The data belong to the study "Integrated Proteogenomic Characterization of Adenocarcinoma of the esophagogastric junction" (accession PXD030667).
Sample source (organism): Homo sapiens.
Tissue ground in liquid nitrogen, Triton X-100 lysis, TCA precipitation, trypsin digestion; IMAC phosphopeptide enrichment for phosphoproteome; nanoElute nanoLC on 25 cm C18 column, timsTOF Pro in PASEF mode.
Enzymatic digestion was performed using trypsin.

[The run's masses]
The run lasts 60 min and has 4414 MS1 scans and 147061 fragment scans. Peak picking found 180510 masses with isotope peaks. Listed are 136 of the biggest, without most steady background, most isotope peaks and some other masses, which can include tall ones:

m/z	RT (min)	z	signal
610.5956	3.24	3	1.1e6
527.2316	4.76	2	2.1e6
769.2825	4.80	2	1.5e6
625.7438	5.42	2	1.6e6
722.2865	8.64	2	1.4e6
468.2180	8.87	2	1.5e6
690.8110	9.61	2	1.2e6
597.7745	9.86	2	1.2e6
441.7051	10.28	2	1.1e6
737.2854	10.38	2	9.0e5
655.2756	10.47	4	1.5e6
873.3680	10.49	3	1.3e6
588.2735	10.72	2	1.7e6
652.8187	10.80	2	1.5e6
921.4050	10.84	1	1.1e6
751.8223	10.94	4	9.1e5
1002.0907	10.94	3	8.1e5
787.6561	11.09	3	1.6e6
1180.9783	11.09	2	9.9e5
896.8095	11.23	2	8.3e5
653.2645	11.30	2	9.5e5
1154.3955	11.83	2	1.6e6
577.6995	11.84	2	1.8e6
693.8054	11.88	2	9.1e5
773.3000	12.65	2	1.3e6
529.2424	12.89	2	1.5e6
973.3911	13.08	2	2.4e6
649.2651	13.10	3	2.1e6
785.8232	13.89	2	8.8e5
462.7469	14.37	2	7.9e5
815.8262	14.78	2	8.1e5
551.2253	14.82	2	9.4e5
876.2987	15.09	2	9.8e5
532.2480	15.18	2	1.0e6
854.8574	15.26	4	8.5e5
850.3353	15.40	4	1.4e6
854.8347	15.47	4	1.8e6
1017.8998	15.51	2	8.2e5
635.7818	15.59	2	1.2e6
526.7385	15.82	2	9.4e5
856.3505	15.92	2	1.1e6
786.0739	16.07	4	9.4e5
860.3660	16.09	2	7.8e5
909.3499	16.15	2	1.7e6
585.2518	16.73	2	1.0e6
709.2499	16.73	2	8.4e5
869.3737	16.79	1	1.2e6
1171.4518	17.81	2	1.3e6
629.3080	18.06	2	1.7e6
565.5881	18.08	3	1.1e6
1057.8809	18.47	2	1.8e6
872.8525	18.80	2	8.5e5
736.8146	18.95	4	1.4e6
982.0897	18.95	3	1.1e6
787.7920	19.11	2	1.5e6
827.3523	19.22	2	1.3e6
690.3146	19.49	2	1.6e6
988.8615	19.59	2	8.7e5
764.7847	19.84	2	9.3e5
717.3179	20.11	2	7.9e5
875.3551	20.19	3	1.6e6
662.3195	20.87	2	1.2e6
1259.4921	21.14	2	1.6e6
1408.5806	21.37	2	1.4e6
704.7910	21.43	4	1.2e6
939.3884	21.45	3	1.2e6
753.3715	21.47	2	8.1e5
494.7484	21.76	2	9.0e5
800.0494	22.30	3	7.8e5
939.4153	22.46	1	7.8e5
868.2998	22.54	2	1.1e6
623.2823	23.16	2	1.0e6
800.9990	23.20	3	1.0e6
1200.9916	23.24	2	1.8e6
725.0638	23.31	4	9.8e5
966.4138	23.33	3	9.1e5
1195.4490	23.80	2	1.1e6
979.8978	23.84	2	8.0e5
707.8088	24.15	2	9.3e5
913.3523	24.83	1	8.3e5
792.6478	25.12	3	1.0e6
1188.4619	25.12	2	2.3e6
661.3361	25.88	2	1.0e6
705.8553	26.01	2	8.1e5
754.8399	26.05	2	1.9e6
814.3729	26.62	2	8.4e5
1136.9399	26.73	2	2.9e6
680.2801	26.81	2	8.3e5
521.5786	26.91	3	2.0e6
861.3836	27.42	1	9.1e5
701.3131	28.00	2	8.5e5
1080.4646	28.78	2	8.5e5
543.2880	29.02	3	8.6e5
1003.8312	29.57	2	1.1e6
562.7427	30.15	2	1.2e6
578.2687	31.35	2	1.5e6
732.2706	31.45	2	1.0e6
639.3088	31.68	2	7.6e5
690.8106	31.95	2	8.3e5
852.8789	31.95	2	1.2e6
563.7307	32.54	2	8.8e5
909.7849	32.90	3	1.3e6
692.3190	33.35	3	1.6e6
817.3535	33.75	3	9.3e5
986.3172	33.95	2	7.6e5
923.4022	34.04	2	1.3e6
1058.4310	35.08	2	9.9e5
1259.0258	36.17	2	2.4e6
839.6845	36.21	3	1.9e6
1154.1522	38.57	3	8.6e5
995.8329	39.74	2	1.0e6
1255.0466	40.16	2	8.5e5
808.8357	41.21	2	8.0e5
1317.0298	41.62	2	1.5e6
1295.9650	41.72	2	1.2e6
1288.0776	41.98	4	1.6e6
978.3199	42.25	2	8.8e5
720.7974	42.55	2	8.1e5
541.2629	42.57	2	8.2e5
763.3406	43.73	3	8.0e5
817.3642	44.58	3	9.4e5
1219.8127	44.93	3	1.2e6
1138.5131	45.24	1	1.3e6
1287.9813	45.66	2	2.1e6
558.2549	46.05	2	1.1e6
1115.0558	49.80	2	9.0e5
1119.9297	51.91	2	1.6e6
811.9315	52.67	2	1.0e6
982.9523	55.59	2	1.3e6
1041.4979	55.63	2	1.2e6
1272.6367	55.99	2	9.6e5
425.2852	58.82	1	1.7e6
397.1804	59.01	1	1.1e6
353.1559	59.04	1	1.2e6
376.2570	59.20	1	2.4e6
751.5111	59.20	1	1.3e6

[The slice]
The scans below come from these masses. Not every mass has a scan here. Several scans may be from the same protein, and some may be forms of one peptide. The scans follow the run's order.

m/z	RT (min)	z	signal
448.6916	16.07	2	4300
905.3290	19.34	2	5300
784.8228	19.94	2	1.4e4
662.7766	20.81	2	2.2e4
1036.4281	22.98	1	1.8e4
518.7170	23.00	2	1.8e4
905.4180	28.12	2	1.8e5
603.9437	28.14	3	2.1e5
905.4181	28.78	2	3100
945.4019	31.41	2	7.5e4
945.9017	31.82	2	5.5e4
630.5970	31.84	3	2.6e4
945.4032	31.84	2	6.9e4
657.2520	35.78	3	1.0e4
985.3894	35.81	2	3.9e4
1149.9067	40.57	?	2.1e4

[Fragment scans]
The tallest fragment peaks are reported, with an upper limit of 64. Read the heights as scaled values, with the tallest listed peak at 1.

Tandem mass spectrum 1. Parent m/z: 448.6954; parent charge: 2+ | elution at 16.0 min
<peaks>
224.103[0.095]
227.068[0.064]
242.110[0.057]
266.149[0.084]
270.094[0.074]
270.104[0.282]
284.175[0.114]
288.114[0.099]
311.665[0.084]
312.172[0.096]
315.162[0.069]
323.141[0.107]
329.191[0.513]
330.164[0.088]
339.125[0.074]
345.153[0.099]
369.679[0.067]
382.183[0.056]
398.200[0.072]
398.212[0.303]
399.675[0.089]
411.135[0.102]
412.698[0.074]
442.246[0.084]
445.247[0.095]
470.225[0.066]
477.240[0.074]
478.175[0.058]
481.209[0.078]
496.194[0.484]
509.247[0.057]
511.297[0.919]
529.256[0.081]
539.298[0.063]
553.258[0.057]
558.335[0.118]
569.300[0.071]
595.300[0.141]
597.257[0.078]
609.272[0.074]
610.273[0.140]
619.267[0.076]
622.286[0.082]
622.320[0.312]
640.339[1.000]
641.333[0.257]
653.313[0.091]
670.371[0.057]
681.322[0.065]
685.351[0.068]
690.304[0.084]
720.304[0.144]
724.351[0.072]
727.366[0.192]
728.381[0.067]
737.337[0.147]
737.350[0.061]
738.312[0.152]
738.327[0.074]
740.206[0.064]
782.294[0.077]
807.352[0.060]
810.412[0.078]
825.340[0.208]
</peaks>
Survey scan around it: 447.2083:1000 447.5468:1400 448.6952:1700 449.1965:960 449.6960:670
Peaks accounted for:
329.191: y3
496.194: y4
609.272: y5
738.312: y6
825.340: y7
288.114: b3
398.212: y4-H3PO4
478.175: y4-H2O
511.297: y5-H3PO4
640.339: y6-H3PO4
720.304: y6-H2O
727.366: y7-H3PO4
270.104: b3-H2O
470.225: b5-H3PO4
330.164: int SEL
Shortlist:
* ASELS[Phospho]PGR (prob. 0.99)

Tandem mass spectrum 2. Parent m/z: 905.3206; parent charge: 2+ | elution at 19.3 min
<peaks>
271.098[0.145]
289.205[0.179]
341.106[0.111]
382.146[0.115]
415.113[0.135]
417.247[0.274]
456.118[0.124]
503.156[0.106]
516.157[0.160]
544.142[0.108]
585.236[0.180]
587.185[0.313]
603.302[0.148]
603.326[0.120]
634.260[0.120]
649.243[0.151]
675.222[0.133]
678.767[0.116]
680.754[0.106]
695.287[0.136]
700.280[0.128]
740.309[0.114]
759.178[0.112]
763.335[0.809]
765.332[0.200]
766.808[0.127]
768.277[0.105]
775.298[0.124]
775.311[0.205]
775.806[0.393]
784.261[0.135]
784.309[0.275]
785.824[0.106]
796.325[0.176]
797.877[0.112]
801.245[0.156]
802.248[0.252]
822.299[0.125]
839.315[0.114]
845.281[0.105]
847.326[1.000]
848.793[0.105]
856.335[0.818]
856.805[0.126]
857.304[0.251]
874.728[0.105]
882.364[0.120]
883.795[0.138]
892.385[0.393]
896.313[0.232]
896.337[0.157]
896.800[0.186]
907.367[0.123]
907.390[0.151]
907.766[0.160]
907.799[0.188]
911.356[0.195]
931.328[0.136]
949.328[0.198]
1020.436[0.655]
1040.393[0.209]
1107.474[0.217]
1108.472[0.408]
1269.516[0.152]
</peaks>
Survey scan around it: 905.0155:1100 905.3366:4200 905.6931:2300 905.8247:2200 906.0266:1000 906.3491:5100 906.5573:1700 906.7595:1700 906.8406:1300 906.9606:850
Peaks accounted for:
417.247: y3
603.302: y5
763.335: y6
892.385: y7
1020.436: y8
1107.474: y9
634.260: y10++
784.309: y14-H3PO4++
949.328: b10-H3PO4
856.335: parent-H3PO4++
896.313: parent-H2O++
896.800: parent-NH3++
Shortlist:
* GSSSGS[Phospho]C[Carbamidomethyl]SQEC[Carbamidomethyl]GEELR (prob. 0.40)
* GSSS[Phospho]GSC[Carbamidomethyl]SQEC[Carbamidomethyl]GEELR (prob. 0.35)
* GSS[Phospho]SGSC[Carbamidomethyl]SQEC[Carbamidomethyl]GEELR (prob. 0.15)
Too few site-determining ions to place the modification firmly.

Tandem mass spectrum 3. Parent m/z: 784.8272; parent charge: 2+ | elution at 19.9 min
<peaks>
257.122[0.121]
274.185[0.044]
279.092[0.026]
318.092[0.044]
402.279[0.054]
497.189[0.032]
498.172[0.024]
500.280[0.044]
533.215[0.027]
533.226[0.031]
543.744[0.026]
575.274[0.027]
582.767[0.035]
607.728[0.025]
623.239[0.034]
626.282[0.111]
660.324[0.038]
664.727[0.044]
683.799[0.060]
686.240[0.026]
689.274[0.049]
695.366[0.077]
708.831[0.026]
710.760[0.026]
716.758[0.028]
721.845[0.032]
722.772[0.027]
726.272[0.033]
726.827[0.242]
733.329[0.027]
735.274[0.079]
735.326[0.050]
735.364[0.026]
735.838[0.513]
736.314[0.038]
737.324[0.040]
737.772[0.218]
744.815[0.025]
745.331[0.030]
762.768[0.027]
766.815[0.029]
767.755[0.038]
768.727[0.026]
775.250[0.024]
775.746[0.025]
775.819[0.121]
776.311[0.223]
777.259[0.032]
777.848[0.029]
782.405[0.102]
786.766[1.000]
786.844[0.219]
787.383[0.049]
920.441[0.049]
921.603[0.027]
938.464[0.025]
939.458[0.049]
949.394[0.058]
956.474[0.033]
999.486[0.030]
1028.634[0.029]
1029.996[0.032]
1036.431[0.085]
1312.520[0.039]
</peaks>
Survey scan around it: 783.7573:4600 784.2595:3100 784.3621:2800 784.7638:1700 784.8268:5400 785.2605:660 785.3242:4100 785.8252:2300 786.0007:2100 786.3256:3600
Peaks accounted for:
257.122: y2
695.366: y6
782.405: y7
949.394: y8
1036.431: y9
582.767: y10++
626.282: y11++
683.799: y12++
318.092: b3
533.215: b5
1312.520: b12
938.464: y9-H3PO4
689.274: b7-H3PO4
735.838: parent-H3PO4++
775.819: parent-H2O++
776.311: parent-NH3++
Shortlist:
* SDDSKSS[Phospho]SPELVTH (prob. 0.85)
* SDDSKSSS[Phospho]PELVTH (prob. 0.05)
* SDDSKS[Phospho]SSPELVTH (prob. 0.05)
Too few site-determining ions to place the modification firmly.

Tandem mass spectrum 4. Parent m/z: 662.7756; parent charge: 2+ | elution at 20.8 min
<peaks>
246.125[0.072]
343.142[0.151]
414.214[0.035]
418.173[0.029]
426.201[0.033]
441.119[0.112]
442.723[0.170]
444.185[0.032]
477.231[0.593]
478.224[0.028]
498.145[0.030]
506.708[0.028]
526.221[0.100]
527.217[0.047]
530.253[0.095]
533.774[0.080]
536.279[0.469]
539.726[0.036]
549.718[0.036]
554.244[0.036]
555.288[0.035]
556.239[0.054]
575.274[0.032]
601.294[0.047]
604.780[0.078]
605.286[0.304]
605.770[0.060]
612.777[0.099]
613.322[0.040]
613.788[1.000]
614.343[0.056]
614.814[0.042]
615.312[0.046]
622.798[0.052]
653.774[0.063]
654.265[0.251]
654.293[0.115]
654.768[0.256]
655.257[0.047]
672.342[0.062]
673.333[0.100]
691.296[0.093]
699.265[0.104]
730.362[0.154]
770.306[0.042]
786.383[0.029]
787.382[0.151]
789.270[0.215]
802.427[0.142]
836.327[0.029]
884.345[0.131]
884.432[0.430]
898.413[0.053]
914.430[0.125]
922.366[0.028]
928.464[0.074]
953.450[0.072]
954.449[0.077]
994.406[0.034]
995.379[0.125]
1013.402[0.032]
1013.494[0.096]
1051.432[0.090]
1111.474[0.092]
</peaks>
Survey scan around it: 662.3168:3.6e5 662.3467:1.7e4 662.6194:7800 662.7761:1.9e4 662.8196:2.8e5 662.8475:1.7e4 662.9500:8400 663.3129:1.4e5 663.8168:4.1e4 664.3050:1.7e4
Peaks accounted for:
536.279: y4
673.333: y5
730.362: y6
787.382: y7
884.432: y8
442.723: y8++
1051.432: y9
526.221: y9++
441.119: b3
789.270: b7
953.450: y9-H3PO4
477.231: y9-H3PO4++
533.774: y10-H3PO4++
343.142: b3-H3PO4
554.244: b6-H3PO4
691.296: b7-H3PO4
246.125: a2
613.788: parent-H3PO4++
653.774: parent-H2O++
654.265: parent-NH3++
654.768: parent-NH3++ 13C
954.449: y9-H3PO4 13C
Shortlist:
* C[Carbamidomethyl]LS[Phospho]PGGHPTYR (prob. 0.99)

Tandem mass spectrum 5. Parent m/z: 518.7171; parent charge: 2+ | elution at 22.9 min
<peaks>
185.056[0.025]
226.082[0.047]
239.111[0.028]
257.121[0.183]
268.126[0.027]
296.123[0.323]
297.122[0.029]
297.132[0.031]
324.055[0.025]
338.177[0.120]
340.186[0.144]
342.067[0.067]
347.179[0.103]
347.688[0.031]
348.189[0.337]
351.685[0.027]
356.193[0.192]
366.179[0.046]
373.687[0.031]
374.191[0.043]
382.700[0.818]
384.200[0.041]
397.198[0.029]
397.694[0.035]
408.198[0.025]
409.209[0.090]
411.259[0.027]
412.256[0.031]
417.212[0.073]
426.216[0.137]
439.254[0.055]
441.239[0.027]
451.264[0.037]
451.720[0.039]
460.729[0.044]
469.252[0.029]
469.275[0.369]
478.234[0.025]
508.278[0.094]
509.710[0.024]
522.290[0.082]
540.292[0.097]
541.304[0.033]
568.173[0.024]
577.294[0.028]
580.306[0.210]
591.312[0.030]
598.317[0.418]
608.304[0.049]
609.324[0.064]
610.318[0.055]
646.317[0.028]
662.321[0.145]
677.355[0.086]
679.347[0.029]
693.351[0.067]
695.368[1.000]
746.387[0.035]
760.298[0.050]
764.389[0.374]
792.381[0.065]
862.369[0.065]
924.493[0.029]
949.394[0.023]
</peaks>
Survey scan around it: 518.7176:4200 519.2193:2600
Against scan 3, the neutral mass is about 532.22 Da lighter. The peaks in common include that scan's y2, y6 and y8.
Peaks accounted for:
257.121: y2
356.193: y3
469.275: y4
598.317: y5
695.368: y6
348.189: y6++
862.369: y7
949.394: y8
342.067: b3
568.173: b5
239.111: y2-H2O
338.177: y3-H2O
451.264: y4-H2O
580.306: y5-H2O
677.355: y6-H2O
764.389: y7-H3PO4
382.700: y7-H3PO4++
426.216: y8-H3PO4++
324.055: b3-H2O
509.710: parent-H2O++
340.186: int PEL
439.254: int PELV
Shortlist:
* SSS[Phospho]PELVTH (prob. 0.99)

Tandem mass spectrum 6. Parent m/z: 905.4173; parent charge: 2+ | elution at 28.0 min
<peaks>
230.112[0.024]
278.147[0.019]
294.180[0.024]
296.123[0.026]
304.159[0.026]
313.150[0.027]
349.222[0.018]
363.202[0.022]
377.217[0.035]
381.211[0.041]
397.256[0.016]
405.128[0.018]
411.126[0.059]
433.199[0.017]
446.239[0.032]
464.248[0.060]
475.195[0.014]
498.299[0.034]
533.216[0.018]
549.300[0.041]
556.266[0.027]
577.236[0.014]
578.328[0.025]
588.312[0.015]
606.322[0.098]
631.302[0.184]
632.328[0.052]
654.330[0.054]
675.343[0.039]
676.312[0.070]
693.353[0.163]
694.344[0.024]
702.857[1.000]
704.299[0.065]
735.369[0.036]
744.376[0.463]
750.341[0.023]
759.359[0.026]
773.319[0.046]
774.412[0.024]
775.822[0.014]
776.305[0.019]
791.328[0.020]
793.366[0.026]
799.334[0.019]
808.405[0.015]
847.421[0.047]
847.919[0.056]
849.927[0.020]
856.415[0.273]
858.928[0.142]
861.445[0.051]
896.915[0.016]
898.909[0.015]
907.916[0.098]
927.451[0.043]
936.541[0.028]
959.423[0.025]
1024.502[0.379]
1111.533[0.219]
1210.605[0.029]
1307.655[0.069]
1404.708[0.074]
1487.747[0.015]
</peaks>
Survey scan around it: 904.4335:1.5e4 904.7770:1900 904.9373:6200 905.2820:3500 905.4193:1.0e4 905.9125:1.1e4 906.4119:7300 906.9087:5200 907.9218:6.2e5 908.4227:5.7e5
Peaks accounted for:
397.256: y3
498.299: y4
936.541: y8
405.128: b4
533.216: b5
775.822: b14++
694.344: y12-H2O++
776.305: b8-H3PO4
856.415: parent-H3PO4++
896.915: parent-NH3++
Shortlist:
* SDDSKSSS[Phospho]PELVTHLK (prob. 0.30)
* SDDSKSS[Phospho]SPELVTHLK (prob. 0.25)
* SDDSKS[Phospho]SSPELVTHLK (prob. 0.25)
* S[Phospho]DDSKSSSPELVTHLK (prob. 0.10)
Too few site-determining ions to place the modification firmly.

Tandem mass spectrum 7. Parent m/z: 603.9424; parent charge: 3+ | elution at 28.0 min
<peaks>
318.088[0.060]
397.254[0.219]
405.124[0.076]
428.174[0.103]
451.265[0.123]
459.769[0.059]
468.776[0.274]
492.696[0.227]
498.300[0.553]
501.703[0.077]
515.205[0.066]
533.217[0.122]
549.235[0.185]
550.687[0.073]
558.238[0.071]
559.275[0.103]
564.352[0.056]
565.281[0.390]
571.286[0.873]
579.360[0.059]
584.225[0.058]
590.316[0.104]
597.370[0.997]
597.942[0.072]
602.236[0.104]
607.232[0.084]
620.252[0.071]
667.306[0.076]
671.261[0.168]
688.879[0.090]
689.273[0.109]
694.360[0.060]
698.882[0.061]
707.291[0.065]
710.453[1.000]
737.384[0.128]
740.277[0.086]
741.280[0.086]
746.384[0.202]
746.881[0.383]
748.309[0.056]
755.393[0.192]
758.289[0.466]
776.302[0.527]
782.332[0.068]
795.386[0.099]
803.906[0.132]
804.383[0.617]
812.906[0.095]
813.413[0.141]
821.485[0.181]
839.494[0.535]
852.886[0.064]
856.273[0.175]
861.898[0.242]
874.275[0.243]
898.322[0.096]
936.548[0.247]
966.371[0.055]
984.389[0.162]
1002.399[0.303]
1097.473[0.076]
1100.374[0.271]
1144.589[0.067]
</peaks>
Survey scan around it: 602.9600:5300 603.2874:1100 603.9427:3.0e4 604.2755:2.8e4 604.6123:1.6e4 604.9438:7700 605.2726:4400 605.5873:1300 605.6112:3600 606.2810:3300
Peaks accounted for:
397.254: y3
498.300: y4
597.370: y5
710.453: y6
839.494: y7
936.548: y8
468.776: y8++
804.383: y14++
861.898: y15++
318.088: b3
405.124: b4
533.217: b5
620.252: b6
874.275: b8
1100.374: b10
550.687: b10++
607.232: b11++
579.360: y5-H2O
821.485: y7-H2O
459.769: y8-H2O++
590.316: y11-H3PO4++
755.393: y14-H3PO4++
795.386: y14-H2O++
812.906: y15-H3PO4++
852.886: y15-H2O++
515.205: b5-H2O
602.236: b6-H2O
689.273: b7-H2O
776.302: b8-H3PO4
856.273: b8-H2O
1002.399: b10-H3PO4
501.703: b10-H3PO4++
558.238: b11-H3PO4++
571.286: parent-H3PO4+++
597.942: parent-H2O+++
451.265: int LVTH
813.413: y15-H3PO4++ 13C
Shortlist:
* SDDSKSSS[Phospho]PELVTHLK (prob. 0.45)
* SDDSKSS[Phospho]SPELVTHLK (prob. 0.40)
* SDDSKS[Phospho]SSPELVTHLK (prob. 0.15)
Too few site-determining ions to place the modification firmly.

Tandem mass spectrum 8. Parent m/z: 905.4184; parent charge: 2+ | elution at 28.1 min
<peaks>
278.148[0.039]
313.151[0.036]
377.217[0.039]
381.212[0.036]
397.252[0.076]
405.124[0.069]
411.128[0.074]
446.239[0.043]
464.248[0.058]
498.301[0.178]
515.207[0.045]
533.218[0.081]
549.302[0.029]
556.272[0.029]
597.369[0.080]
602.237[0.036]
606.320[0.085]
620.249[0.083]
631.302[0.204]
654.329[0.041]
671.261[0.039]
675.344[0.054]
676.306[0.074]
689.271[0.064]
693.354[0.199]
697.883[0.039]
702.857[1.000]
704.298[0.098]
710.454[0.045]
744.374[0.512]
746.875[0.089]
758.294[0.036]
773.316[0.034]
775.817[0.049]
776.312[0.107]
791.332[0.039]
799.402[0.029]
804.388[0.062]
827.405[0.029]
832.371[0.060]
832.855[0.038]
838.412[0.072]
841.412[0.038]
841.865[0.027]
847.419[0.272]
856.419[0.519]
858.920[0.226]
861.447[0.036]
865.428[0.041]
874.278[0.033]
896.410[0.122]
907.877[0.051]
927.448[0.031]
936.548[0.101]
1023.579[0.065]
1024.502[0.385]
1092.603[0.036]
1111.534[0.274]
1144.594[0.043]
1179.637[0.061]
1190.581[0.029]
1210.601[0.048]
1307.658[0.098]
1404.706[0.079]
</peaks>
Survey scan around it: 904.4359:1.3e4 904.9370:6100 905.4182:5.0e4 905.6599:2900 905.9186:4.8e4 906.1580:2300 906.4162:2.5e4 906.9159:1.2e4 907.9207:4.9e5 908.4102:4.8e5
Against scan 3, the neutral mass is about 241.18 Da heavier. Shared peaks include that scan's b5. Moved by the same mass, divided by the ion's charge: scan 3's y2 to 498.301 (y4 here), y6 to 936.548 (y8 here), y7 to 1023.579 (y9 here), y8 to 1190.581 (y10 here), y11++ to 746.875 (y13++ here).
Peaks accounted for:
397.252: y3
498.301: y4
597.369: y5
710.454: y6
936.548: y8
1023.579: y9
1190.581: y10
746.875: y13++
804.388: y14++
405.124: b4
533.218: b5
620.249: b6
874.278: b8
775.817: b14++
832.371: b15++
1092.603: y10-H3PO4
1179.637: y11-H3PO4
697.883: y13-H3PO4++
515.207: b5-H2O
602.237: b6-H2O
689.271: b7-H3PO4
776.312: b8-H3PO4
856.419: parent-H3PO4++
896.410: parent-H2O++
Shortlist:
* SDDSKSS[Phospho]SPELVTHLK (prob. 0.95)

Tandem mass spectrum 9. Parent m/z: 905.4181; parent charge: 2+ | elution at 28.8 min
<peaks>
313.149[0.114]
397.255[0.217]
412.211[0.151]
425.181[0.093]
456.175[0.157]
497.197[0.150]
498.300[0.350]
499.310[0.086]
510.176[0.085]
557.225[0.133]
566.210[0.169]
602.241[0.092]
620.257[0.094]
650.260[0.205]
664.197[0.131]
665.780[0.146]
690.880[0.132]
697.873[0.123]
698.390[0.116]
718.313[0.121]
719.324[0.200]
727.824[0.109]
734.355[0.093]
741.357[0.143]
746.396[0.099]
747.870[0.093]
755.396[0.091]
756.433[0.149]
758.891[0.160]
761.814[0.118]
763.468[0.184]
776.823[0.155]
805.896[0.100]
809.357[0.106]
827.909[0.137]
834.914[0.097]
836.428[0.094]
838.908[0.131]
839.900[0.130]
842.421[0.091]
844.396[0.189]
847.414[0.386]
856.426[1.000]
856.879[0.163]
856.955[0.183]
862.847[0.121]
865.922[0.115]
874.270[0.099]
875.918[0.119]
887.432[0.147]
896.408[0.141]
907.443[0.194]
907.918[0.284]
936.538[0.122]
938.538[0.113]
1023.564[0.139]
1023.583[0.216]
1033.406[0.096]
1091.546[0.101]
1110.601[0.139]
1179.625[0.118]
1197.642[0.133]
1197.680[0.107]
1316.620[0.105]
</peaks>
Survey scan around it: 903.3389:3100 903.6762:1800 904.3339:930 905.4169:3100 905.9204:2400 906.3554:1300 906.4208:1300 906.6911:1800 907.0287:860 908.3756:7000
The same precursor as scan 8. A modification may sit on another residue here, which would move the fragments between the two sites. Shared peaks include scan 8's b8, y3, y4, y8 and y9.
Peaks accounted for:
397.255: y3
498.300: y4
936.538: y8
1023.583: y9
1110.601: y10
1197.642: y11
874.270: b8
1179.625: y11-H2O
697.873: y13-H3PO4++
755.396: y14-H3PO4++
602.241: b6-H3PO4
856.426: parent-H3PO4++
896.408: parent-H2O++
Shortlist:
* SDDS[Phospho]KSSSPELVTHLK (prob. 0.85)
* S[Phospho]DDSKSSSPELVTHLK (prob. 0.05)
* SDDSKS[Phospho]SSPELVTHLK (prob. 0.05)
Too few site-determining ions to place the modification firmly.

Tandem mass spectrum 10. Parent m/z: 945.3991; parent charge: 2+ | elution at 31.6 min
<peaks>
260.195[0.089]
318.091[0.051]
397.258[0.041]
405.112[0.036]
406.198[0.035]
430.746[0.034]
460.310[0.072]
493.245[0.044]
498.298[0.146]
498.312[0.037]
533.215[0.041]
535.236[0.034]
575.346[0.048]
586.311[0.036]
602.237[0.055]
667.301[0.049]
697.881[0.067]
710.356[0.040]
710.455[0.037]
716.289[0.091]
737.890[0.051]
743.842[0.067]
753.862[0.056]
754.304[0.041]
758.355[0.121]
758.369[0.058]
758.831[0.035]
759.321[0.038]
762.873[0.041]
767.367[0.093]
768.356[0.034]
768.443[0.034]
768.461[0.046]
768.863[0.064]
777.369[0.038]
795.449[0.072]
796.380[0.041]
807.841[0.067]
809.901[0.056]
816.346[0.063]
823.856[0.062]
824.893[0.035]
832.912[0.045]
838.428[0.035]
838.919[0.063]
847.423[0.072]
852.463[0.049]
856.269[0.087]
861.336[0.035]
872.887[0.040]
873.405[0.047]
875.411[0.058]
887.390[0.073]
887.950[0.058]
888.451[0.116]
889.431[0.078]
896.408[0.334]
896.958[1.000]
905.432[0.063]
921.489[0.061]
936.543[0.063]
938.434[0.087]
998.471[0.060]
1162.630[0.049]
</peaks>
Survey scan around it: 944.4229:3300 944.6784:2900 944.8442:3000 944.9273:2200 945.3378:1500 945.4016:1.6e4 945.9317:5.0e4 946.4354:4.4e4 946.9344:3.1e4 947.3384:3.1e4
Peaks accounted for:
260.195: y2
397.258: y3
498.298: y4
710.455: y6
936.543: y8
697.881: y13-H3PO4++
602.237: b6-H3PO4
856.269: b8-H3PO4
896.408: parent-H3PO4++
Shortlist:
* S[Phospho]DDSKSSS[Phospho]PELVTHLK (prob. 0.25)
* SDDSKS[Phospho]SS[Phospho]PELVTHLK (prob. 0.20)
* SDDSKSS[Phospho]S[Phospho]PELVTHLK (prob. 0.20)
* SDDSKS[Phospho]S[Phospho]SPELVTHLK (prob. 0.05)
Too few site-determining ions to place the modification firmly.

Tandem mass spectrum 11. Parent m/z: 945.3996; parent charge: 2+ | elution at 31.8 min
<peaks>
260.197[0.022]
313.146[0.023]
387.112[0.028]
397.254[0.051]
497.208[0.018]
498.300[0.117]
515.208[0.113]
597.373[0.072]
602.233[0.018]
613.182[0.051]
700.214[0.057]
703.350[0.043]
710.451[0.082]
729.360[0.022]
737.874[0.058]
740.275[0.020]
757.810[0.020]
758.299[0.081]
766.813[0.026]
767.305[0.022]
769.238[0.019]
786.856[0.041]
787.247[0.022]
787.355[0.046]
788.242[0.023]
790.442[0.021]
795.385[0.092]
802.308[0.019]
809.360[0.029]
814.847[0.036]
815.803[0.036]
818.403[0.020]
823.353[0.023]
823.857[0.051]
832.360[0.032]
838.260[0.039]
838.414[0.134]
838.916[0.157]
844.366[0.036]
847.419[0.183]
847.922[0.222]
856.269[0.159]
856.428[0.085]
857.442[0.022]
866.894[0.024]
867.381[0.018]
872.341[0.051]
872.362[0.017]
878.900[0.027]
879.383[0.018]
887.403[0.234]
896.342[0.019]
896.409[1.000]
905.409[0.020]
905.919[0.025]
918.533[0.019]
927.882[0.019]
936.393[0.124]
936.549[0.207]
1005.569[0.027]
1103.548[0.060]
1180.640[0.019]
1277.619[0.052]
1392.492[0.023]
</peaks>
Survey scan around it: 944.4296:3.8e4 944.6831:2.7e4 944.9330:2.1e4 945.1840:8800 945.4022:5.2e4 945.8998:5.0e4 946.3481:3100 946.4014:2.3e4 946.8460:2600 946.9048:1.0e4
Relative to scan 8, this peptide measures about 79.96 Da heavier. Recurring here: scan 8's y3, y4, y5, y6 and y8. Moved by the same mass, divided by the ion's charge: that scan's b5 to 613.182, b6 to 700.214, b14++ to 815.803, b15++ to 872.341, y9 to 1103.548.
Peaks accounted for:
260.197: y2
397.254: y3
498.300: y4
597.373: y5
710.451: y6
936.549: y8
1103.548: y9
1277.619: y11
703.350: y12++
786.856: y13++
844.366: y14++
613.182: b5
700.214: b6
787.247: b7
1392.492: b12
815.803: b14++
872.341: b15++
918.533: y8-H2O
1005.569: y9-H3PO4
737.874: y13-H3PO4++
795.385: y14-H3PO4++
387.112: b4-H3PO4
515.208: b5-H3PO4
602.233: b6-H3PO4
769.238: b7-H2O
856.269: b8-H3PO4
766.813: b14-H3PO4++
823.353: b15-H3PO4++
896.409: parent-H3PO4++
936.393: parent-H2O++
787.355: y13++ 13C
Shortlist:
* SDDS[Phospho]KSSS[Phospho]PELVTHLK (prob. 0.99)

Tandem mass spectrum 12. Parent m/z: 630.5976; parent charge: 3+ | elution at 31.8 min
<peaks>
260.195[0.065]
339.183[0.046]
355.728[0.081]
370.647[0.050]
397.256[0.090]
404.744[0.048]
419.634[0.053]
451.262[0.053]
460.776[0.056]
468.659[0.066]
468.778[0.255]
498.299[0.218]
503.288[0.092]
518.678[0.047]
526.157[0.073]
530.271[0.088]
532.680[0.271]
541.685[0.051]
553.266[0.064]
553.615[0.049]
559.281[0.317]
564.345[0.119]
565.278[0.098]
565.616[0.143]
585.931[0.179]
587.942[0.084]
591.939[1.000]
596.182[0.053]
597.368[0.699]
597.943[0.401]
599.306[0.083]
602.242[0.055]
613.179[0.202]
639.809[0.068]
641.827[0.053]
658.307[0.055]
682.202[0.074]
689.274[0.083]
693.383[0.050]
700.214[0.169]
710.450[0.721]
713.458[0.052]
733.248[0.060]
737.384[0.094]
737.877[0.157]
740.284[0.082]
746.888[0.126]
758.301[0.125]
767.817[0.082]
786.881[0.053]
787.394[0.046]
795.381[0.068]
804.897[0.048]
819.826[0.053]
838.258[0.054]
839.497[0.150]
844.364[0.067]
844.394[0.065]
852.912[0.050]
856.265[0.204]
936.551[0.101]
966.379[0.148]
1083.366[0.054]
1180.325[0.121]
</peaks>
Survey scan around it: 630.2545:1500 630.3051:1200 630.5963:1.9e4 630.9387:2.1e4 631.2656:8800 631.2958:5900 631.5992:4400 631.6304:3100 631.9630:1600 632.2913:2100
Same neutral mass as scan 11, at another charge and at about the same time. Shared peaks include scan 11's b6, y2, y3, y4, y5, y6, y8 and y14++.
Peaks accounted for:
260.195: y2
397.256: y3
498.299: y4
597.368: y5
710.450: y6
355.728: y6++
839.497: y7
936.551: y8
468.778: y8++
844.364: y14++
613.179: b5
700.214: b6
526.157: b9++
1180.325: b10
503.288: y9-H3PO4++
737.877: y13-H3PO4++
795.381: y14-H3PO4++
852.912: y15-H3PO4++
602.242: b6-H3PO4
682.202: b6-H2O
689.274: b7-H3PO4
856.265: b8-H3PO4
541.685: b10-H3PO4++
597.943: parent-H3PO4+++
451.262: int LVTH
Shortlist:
* SDDS[Phospho]KSSS[Phospho]PELVTHLK (prob. 0.65)
* SDDSKS[Phospho]SS[Phospho]PELVTHLK (prob. 0.25)
* SDDSKSS[Phospho]S[Phospho]PELVTHLK (prob. 0.05)
Too few site-determining ions to place the modification firmly.

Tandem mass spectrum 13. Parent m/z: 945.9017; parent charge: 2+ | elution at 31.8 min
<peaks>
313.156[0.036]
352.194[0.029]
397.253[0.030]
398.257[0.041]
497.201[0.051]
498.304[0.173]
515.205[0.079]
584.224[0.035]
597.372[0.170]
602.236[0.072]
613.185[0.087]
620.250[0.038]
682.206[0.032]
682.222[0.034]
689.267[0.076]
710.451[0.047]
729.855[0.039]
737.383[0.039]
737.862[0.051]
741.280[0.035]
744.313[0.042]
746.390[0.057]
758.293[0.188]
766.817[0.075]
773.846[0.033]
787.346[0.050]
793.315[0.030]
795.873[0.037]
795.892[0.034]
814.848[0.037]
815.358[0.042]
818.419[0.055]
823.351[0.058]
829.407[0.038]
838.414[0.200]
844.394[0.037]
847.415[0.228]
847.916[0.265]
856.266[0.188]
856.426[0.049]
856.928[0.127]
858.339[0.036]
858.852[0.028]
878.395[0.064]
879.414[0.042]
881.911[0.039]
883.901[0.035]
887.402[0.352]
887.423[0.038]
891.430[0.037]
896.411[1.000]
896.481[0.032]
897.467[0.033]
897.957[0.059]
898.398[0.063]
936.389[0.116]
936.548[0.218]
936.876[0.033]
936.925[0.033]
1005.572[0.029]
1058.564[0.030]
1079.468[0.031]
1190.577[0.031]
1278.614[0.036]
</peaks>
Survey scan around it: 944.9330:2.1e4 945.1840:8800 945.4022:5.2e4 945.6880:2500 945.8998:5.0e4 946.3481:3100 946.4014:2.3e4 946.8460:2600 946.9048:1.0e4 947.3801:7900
Peaks accounted for:
397.253: y3
498.304: y4
597.372: y5
710.451: y6
936.548: y8
1190.577: y10
613.185: b5
1005.572: y9-H3PO4
737.862: y13-H3PO4++
515.205: b5-H3PO4
602.236: b6-H3PO4
682.206: b6-H2O
689.267: b7-H3PO4
856.266: b8-H3PO4
766.817: b14-H3PO4++
823.351: b15-H3PO4++
896.411: parent-H3PO4++
936.389: parent-H2O++
936.876: parent-NH3++
352.194: int THL
Shortlist:
* SDDS[Phospho]KSSS[Phospho]PELVTHLK via the M+1 peak (prob. 0.80)
* S[Phospho]DDSKSSS[Phospho]PELVTHLK via the M+1 peak (prob. 0.10)
* SDDSKS[Phospho]SS[Phospho]PELVTHLK via the M+1 peak (prob. 0.05)
Too few site-determining ions to place the modification firmly.

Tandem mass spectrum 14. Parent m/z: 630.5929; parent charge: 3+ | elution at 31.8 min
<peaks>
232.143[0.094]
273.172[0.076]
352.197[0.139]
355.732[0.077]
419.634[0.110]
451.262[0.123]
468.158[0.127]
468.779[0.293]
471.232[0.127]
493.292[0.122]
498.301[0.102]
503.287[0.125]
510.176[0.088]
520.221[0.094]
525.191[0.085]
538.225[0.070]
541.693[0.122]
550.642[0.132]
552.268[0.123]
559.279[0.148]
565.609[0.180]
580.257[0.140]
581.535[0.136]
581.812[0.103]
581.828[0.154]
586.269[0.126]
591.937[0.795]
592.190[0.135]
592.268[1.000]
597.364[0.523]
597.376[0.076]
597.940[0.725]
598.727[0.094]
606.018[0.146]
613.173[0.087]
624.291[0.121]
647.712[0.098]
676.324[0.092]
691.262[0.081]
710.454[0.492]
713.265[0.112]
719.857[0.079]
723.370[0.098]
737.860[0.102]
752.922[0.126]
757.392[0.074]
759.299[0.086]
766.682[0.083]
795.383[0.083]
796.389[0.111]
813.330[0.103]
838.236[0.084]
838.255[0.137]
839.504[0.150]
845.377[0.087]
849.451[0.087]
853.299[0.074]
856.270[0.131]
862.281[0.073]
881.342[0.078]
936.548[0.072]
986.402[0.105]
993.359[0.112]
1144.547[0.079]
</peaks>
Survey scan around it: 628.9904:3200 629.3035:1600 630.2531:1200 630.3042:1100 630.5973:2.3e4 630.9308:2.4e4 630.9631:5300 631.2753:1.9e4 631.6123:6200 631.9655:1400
Peaks accounted for:
498.301: y4
597.376: y5
710.454: y6
355.732: y6++
839.504: y7
936.548: y8
468.779: y8++
552.268: y9++
503.287: y9-H3PO4++
737.860: y13-H3PO4++
795.383: y14-H3PO4++
856.270: b8-H3PO4
541.693: b10-H3PO4++
597.940: parent-H3PO4+++
352.197: int THL
451.262: int LVTH
Shortlist:
* SDDS[Phospho]KSSS[Phospho]PELVTHLK (prob. 0.35)
* SDDSKS[Phospho]SS[Phospho]PELVTHLK (prob. 0.25)
* SDDSKSS[Phospho]S[Phospho]PELVTHLK (prob. 0.25)
Too few site-determining ions to place the modification firmly.

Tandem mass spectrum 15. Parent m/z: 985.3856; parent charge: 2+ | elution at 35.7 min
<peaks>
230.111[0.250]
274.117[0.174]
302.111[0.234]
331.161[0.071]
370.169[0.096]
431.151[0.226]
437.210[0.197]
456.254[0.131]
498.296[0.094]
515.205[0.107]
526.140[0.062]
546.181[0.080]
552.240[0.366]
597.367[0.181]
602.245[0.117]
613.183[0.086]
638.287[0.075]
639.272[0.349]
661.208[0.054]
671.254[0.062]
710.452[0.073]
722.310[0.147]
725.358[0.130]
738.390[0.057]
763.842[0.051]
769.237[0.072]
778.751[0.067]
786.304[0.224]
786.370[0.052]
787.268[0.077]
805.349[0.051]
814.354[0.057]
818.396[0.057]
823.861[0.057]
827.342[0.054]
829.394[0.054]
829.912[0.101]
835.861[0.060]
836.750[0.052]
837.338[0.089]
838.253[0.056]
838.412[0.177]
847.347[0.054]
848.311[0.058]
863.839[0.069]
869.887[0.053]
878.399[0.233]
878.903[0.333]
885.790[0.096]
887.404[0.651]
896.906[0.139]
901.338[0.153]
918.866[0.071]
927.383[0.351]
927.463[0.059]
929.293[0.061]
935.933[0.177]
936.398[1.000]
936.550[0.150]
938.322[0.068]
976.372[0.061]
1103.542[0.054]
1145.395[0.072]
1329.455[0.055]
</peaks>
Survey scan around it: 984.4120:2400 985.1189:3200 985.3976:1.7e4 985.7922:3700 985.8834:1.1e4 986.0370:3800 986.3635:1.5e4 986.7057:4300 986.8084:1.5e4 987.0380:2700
Against scan 11, the neutral mass is about 79.97 Da heavier. Recurring here: that scan's b5, y4, y5, y6, y8 and y9.
Peaks accounted for:
498.296: y4
597.367: y5
710.452: y6
936.550: y8
1103.542: y9
613.183: b5
787.268: b13++
835.861: y14-NH3++
515.205: b5-H3PO4
602.245: b6-H3PO4
769.237: b7-H3PO4
778.751: b13-NH3++
936.398: parent-H3PO4++
976.372: parent-H2O++
331.161: int DSK
Shortlist:
* S[Phospho]DDSKSS[Phospho]S[Phospho]PELVTHLK (prob. 0.60)
* S[Phospho]DDSKS[Phospho]SS[Phospho]PELVTHLK (prob. 0.15)
* SDDS[Phospho]KSS[Phospho]S[Phospho]PELVTHLK (prob. 0.05)
Too few site-determining ions to place the modification firmly.

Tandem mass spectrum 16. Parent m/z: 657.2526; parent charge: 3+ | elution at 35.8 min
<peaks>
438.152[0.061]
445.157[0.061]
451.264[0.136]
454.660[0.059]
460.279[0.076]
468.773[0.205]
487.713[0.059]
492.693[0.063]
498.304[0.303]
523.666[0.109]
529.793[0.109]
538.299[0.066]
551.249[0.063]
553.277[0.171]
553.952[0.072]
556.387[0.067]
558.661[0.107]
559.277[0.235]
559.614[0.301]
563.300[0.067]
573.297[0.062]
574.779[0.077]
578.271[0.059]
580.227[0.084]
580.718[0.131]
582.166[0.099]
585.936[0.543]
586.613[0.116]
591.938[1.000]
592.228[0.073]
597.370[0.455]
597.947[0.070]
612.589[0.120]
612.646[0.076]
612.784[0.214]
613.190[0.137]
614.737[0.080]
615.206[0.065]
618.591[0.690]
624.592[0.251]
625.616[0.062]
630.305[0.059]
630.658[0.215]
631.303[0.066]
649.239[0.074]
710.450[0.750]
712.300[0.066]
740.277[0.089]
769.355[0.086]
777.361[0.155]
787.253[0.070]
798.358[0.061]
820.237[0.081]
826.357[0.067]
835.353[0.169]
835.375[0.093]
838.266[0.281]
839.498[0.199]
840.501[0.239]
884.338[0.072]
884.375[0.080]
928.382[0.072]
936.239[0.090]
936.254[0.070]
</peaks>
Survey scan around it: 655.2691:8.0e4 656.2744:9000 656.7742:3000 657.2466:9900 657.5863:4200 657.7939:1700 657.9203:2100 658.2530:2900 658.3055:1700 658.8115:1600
Peaks accounted for:
498.304: y4
597.370: y5
710.450: y6
839.498: y7
468.773: y8++
884.338: y14++
613.190: b5
630.658: b10++
787.253: b13++
630.305: y11-H3PO4++
835.375: y14-H3PO4++
936.239: b8-H3PO4
624.592: parent-H3PO4+++
451.264: int LVTH
Shortlist:
* SDDS[Phospho]KS[Phospho]SS[Phospho]PELVTHLK (prob. 0.30)
* SDDS[Phospho]KSS[Phospho]S[Phospho]PELVTHLK (prob. 0.25)
* SDDS[Phospho]KS[Phospho]S[Phospho]SPELVTHLK (prob. 0.15)
* S[Phospho]DDSKS[Phospho]SS[Phospho]PELVTHLK (prob. 0.10)
Too few site-determining ions to place the modification firmly.

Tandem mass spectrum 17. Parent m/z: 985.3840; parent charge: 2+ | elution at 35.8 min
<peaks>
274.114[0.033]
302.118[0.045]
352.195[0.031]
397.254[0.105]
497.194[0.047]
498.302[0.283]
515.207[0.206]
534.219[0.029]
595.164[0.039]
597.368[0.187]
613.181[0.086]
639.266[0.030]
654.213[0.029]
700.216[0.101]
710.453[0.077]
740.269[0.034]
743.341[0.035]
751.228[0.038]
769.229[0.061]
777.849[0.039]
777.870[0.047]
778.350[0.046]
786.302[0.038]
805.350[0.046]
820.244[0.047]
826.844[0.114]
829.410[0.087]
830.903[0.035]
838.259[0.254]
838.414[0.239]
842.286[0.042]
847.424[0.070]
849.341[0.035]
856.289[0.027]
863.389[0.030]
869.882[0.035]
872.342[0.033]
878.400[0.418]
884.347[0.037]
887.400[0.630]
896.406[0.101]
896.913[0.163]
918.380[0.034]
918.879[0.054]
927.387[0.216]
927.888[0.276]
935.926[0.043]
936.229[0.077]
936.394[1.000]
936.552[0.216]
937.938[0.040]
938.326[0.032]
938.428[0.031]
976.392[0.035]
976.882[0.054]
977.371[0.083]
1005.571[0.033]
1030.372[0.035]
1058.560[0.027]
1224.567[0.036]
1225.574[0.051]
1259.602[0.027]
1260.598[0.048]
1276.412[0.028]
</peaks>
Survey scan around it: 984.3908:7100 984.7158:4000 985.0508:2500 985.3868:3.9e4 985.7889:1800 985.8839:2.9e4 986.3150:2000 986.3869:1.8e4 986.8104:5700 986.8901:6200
Compared with scan 11, this peptide measures about 79.97 Da heavier. Shared peaks include that scan's b5, b6, y3, y4, y5, y6 and y8. Moved by the same mass, divided by the ion's charge: scan 11's y12++ to 743.341, y13++ to 826.844, y14++ to 884.347.
Peaks accounted for:
397.254: y3
498.302: y4
597.368: y5
710.453: y6
936.552: y8
743.341: y12++
826.844: y13++
884.347: y14++
613.181: b5
700.216: b6
1005.571: y9-H3PO4
1259.602: y11-H3PO4
777.849: y13-H3PO4++
515.207: b5-H3PO4
769.229: b7-H3PO4
936.229: b8-H3PO4
936.394: parent-H3PO4++
976.392: parent-H2O++
976.882: parent-NH3++
352.195: int THL
778.350: y13-H3PO4++ 13C
Shortlist:
* SDDS[Phospho]KSS[Phospho]S[Phospho]PELVTHLK (prob. 0.95)

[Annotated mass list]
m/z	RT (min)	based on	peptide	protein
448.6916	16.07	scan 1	ASELS[Phospho]PGR	FLAD1
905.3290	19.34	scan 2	GSSSGS[Phospho]C[Carbamidomethyl]SQEC[Carbamidomethyl]GEELR (site uncertain)	TBC1D8
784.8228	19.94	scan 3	SDDSKSS[Phospho]SPELVTH (site uncertain)	ARHGAP1
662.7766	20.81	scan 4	C[Carbamidomethyl]LS[Phospho]PGGHPTYR	FLAD1
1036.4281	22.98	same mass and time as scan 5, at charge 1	SSS[Phospho]PELVTH	ARHGAP1
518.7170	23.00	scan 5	SSS[Phospho]PELVTH	ARHGAP1
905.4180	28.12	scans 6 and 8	SDDSKSS[Phospho]SPELVTHLK	ARHGAP1
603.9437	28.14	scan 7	SDDSKSSS[Phospho]PELVTHLK (site uncertain)	ARHGAP1
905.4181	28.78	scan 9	SDDS[Phospho]KSSSPELVTHLK (site uncertain)	ARHGAP1
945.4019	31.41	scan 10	S[Phospho]DDSKSSS[Phospho]PELVTHLK (only a guess)	ARHGAP1, if the peptide is right
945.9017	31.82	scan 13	SDDS[Phospho]KSSS[Phospho]PELVTHLK via the M+1 peak (site uncertain)	ARHGAP1
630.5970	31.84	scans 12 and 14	SDDS[Phospho]KSSS[Phospho]PELVTHLK (site uncertain)	ARHGAP1
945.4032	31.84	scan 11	SDDS[Phospho]KSSS[Phospho]PELVTHLK	ARHGAP1
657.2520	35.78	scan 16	SDDS[Phospho]KS[Phospho]SS[Phospho]PELVTHLK (only a guess)	ARHGAP1, if the peptide is right
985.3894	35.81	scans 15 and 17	SDDS[Phospho]KSS[Phospho]S[Phospho]PELVTHLK	ARHGAP1
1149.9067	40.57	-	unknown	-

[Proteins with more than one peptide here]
- Scans 1 and 4: 2 peptides of FAD synthase (FLAD1, Q8NFF5). These scans cover residues 102-109 and 561-571 of its 587 residues.
- Scans 3, 5, 6, 7, 8, 9, 11, 12, 13, 14 and 17: 3 peptides of Rho GTPase-activating protein 1 (ARHGAP1, Q07960). These scans cover residues 44-59 of its 439 residues. Scans 10, 15 and 16 may belong here too.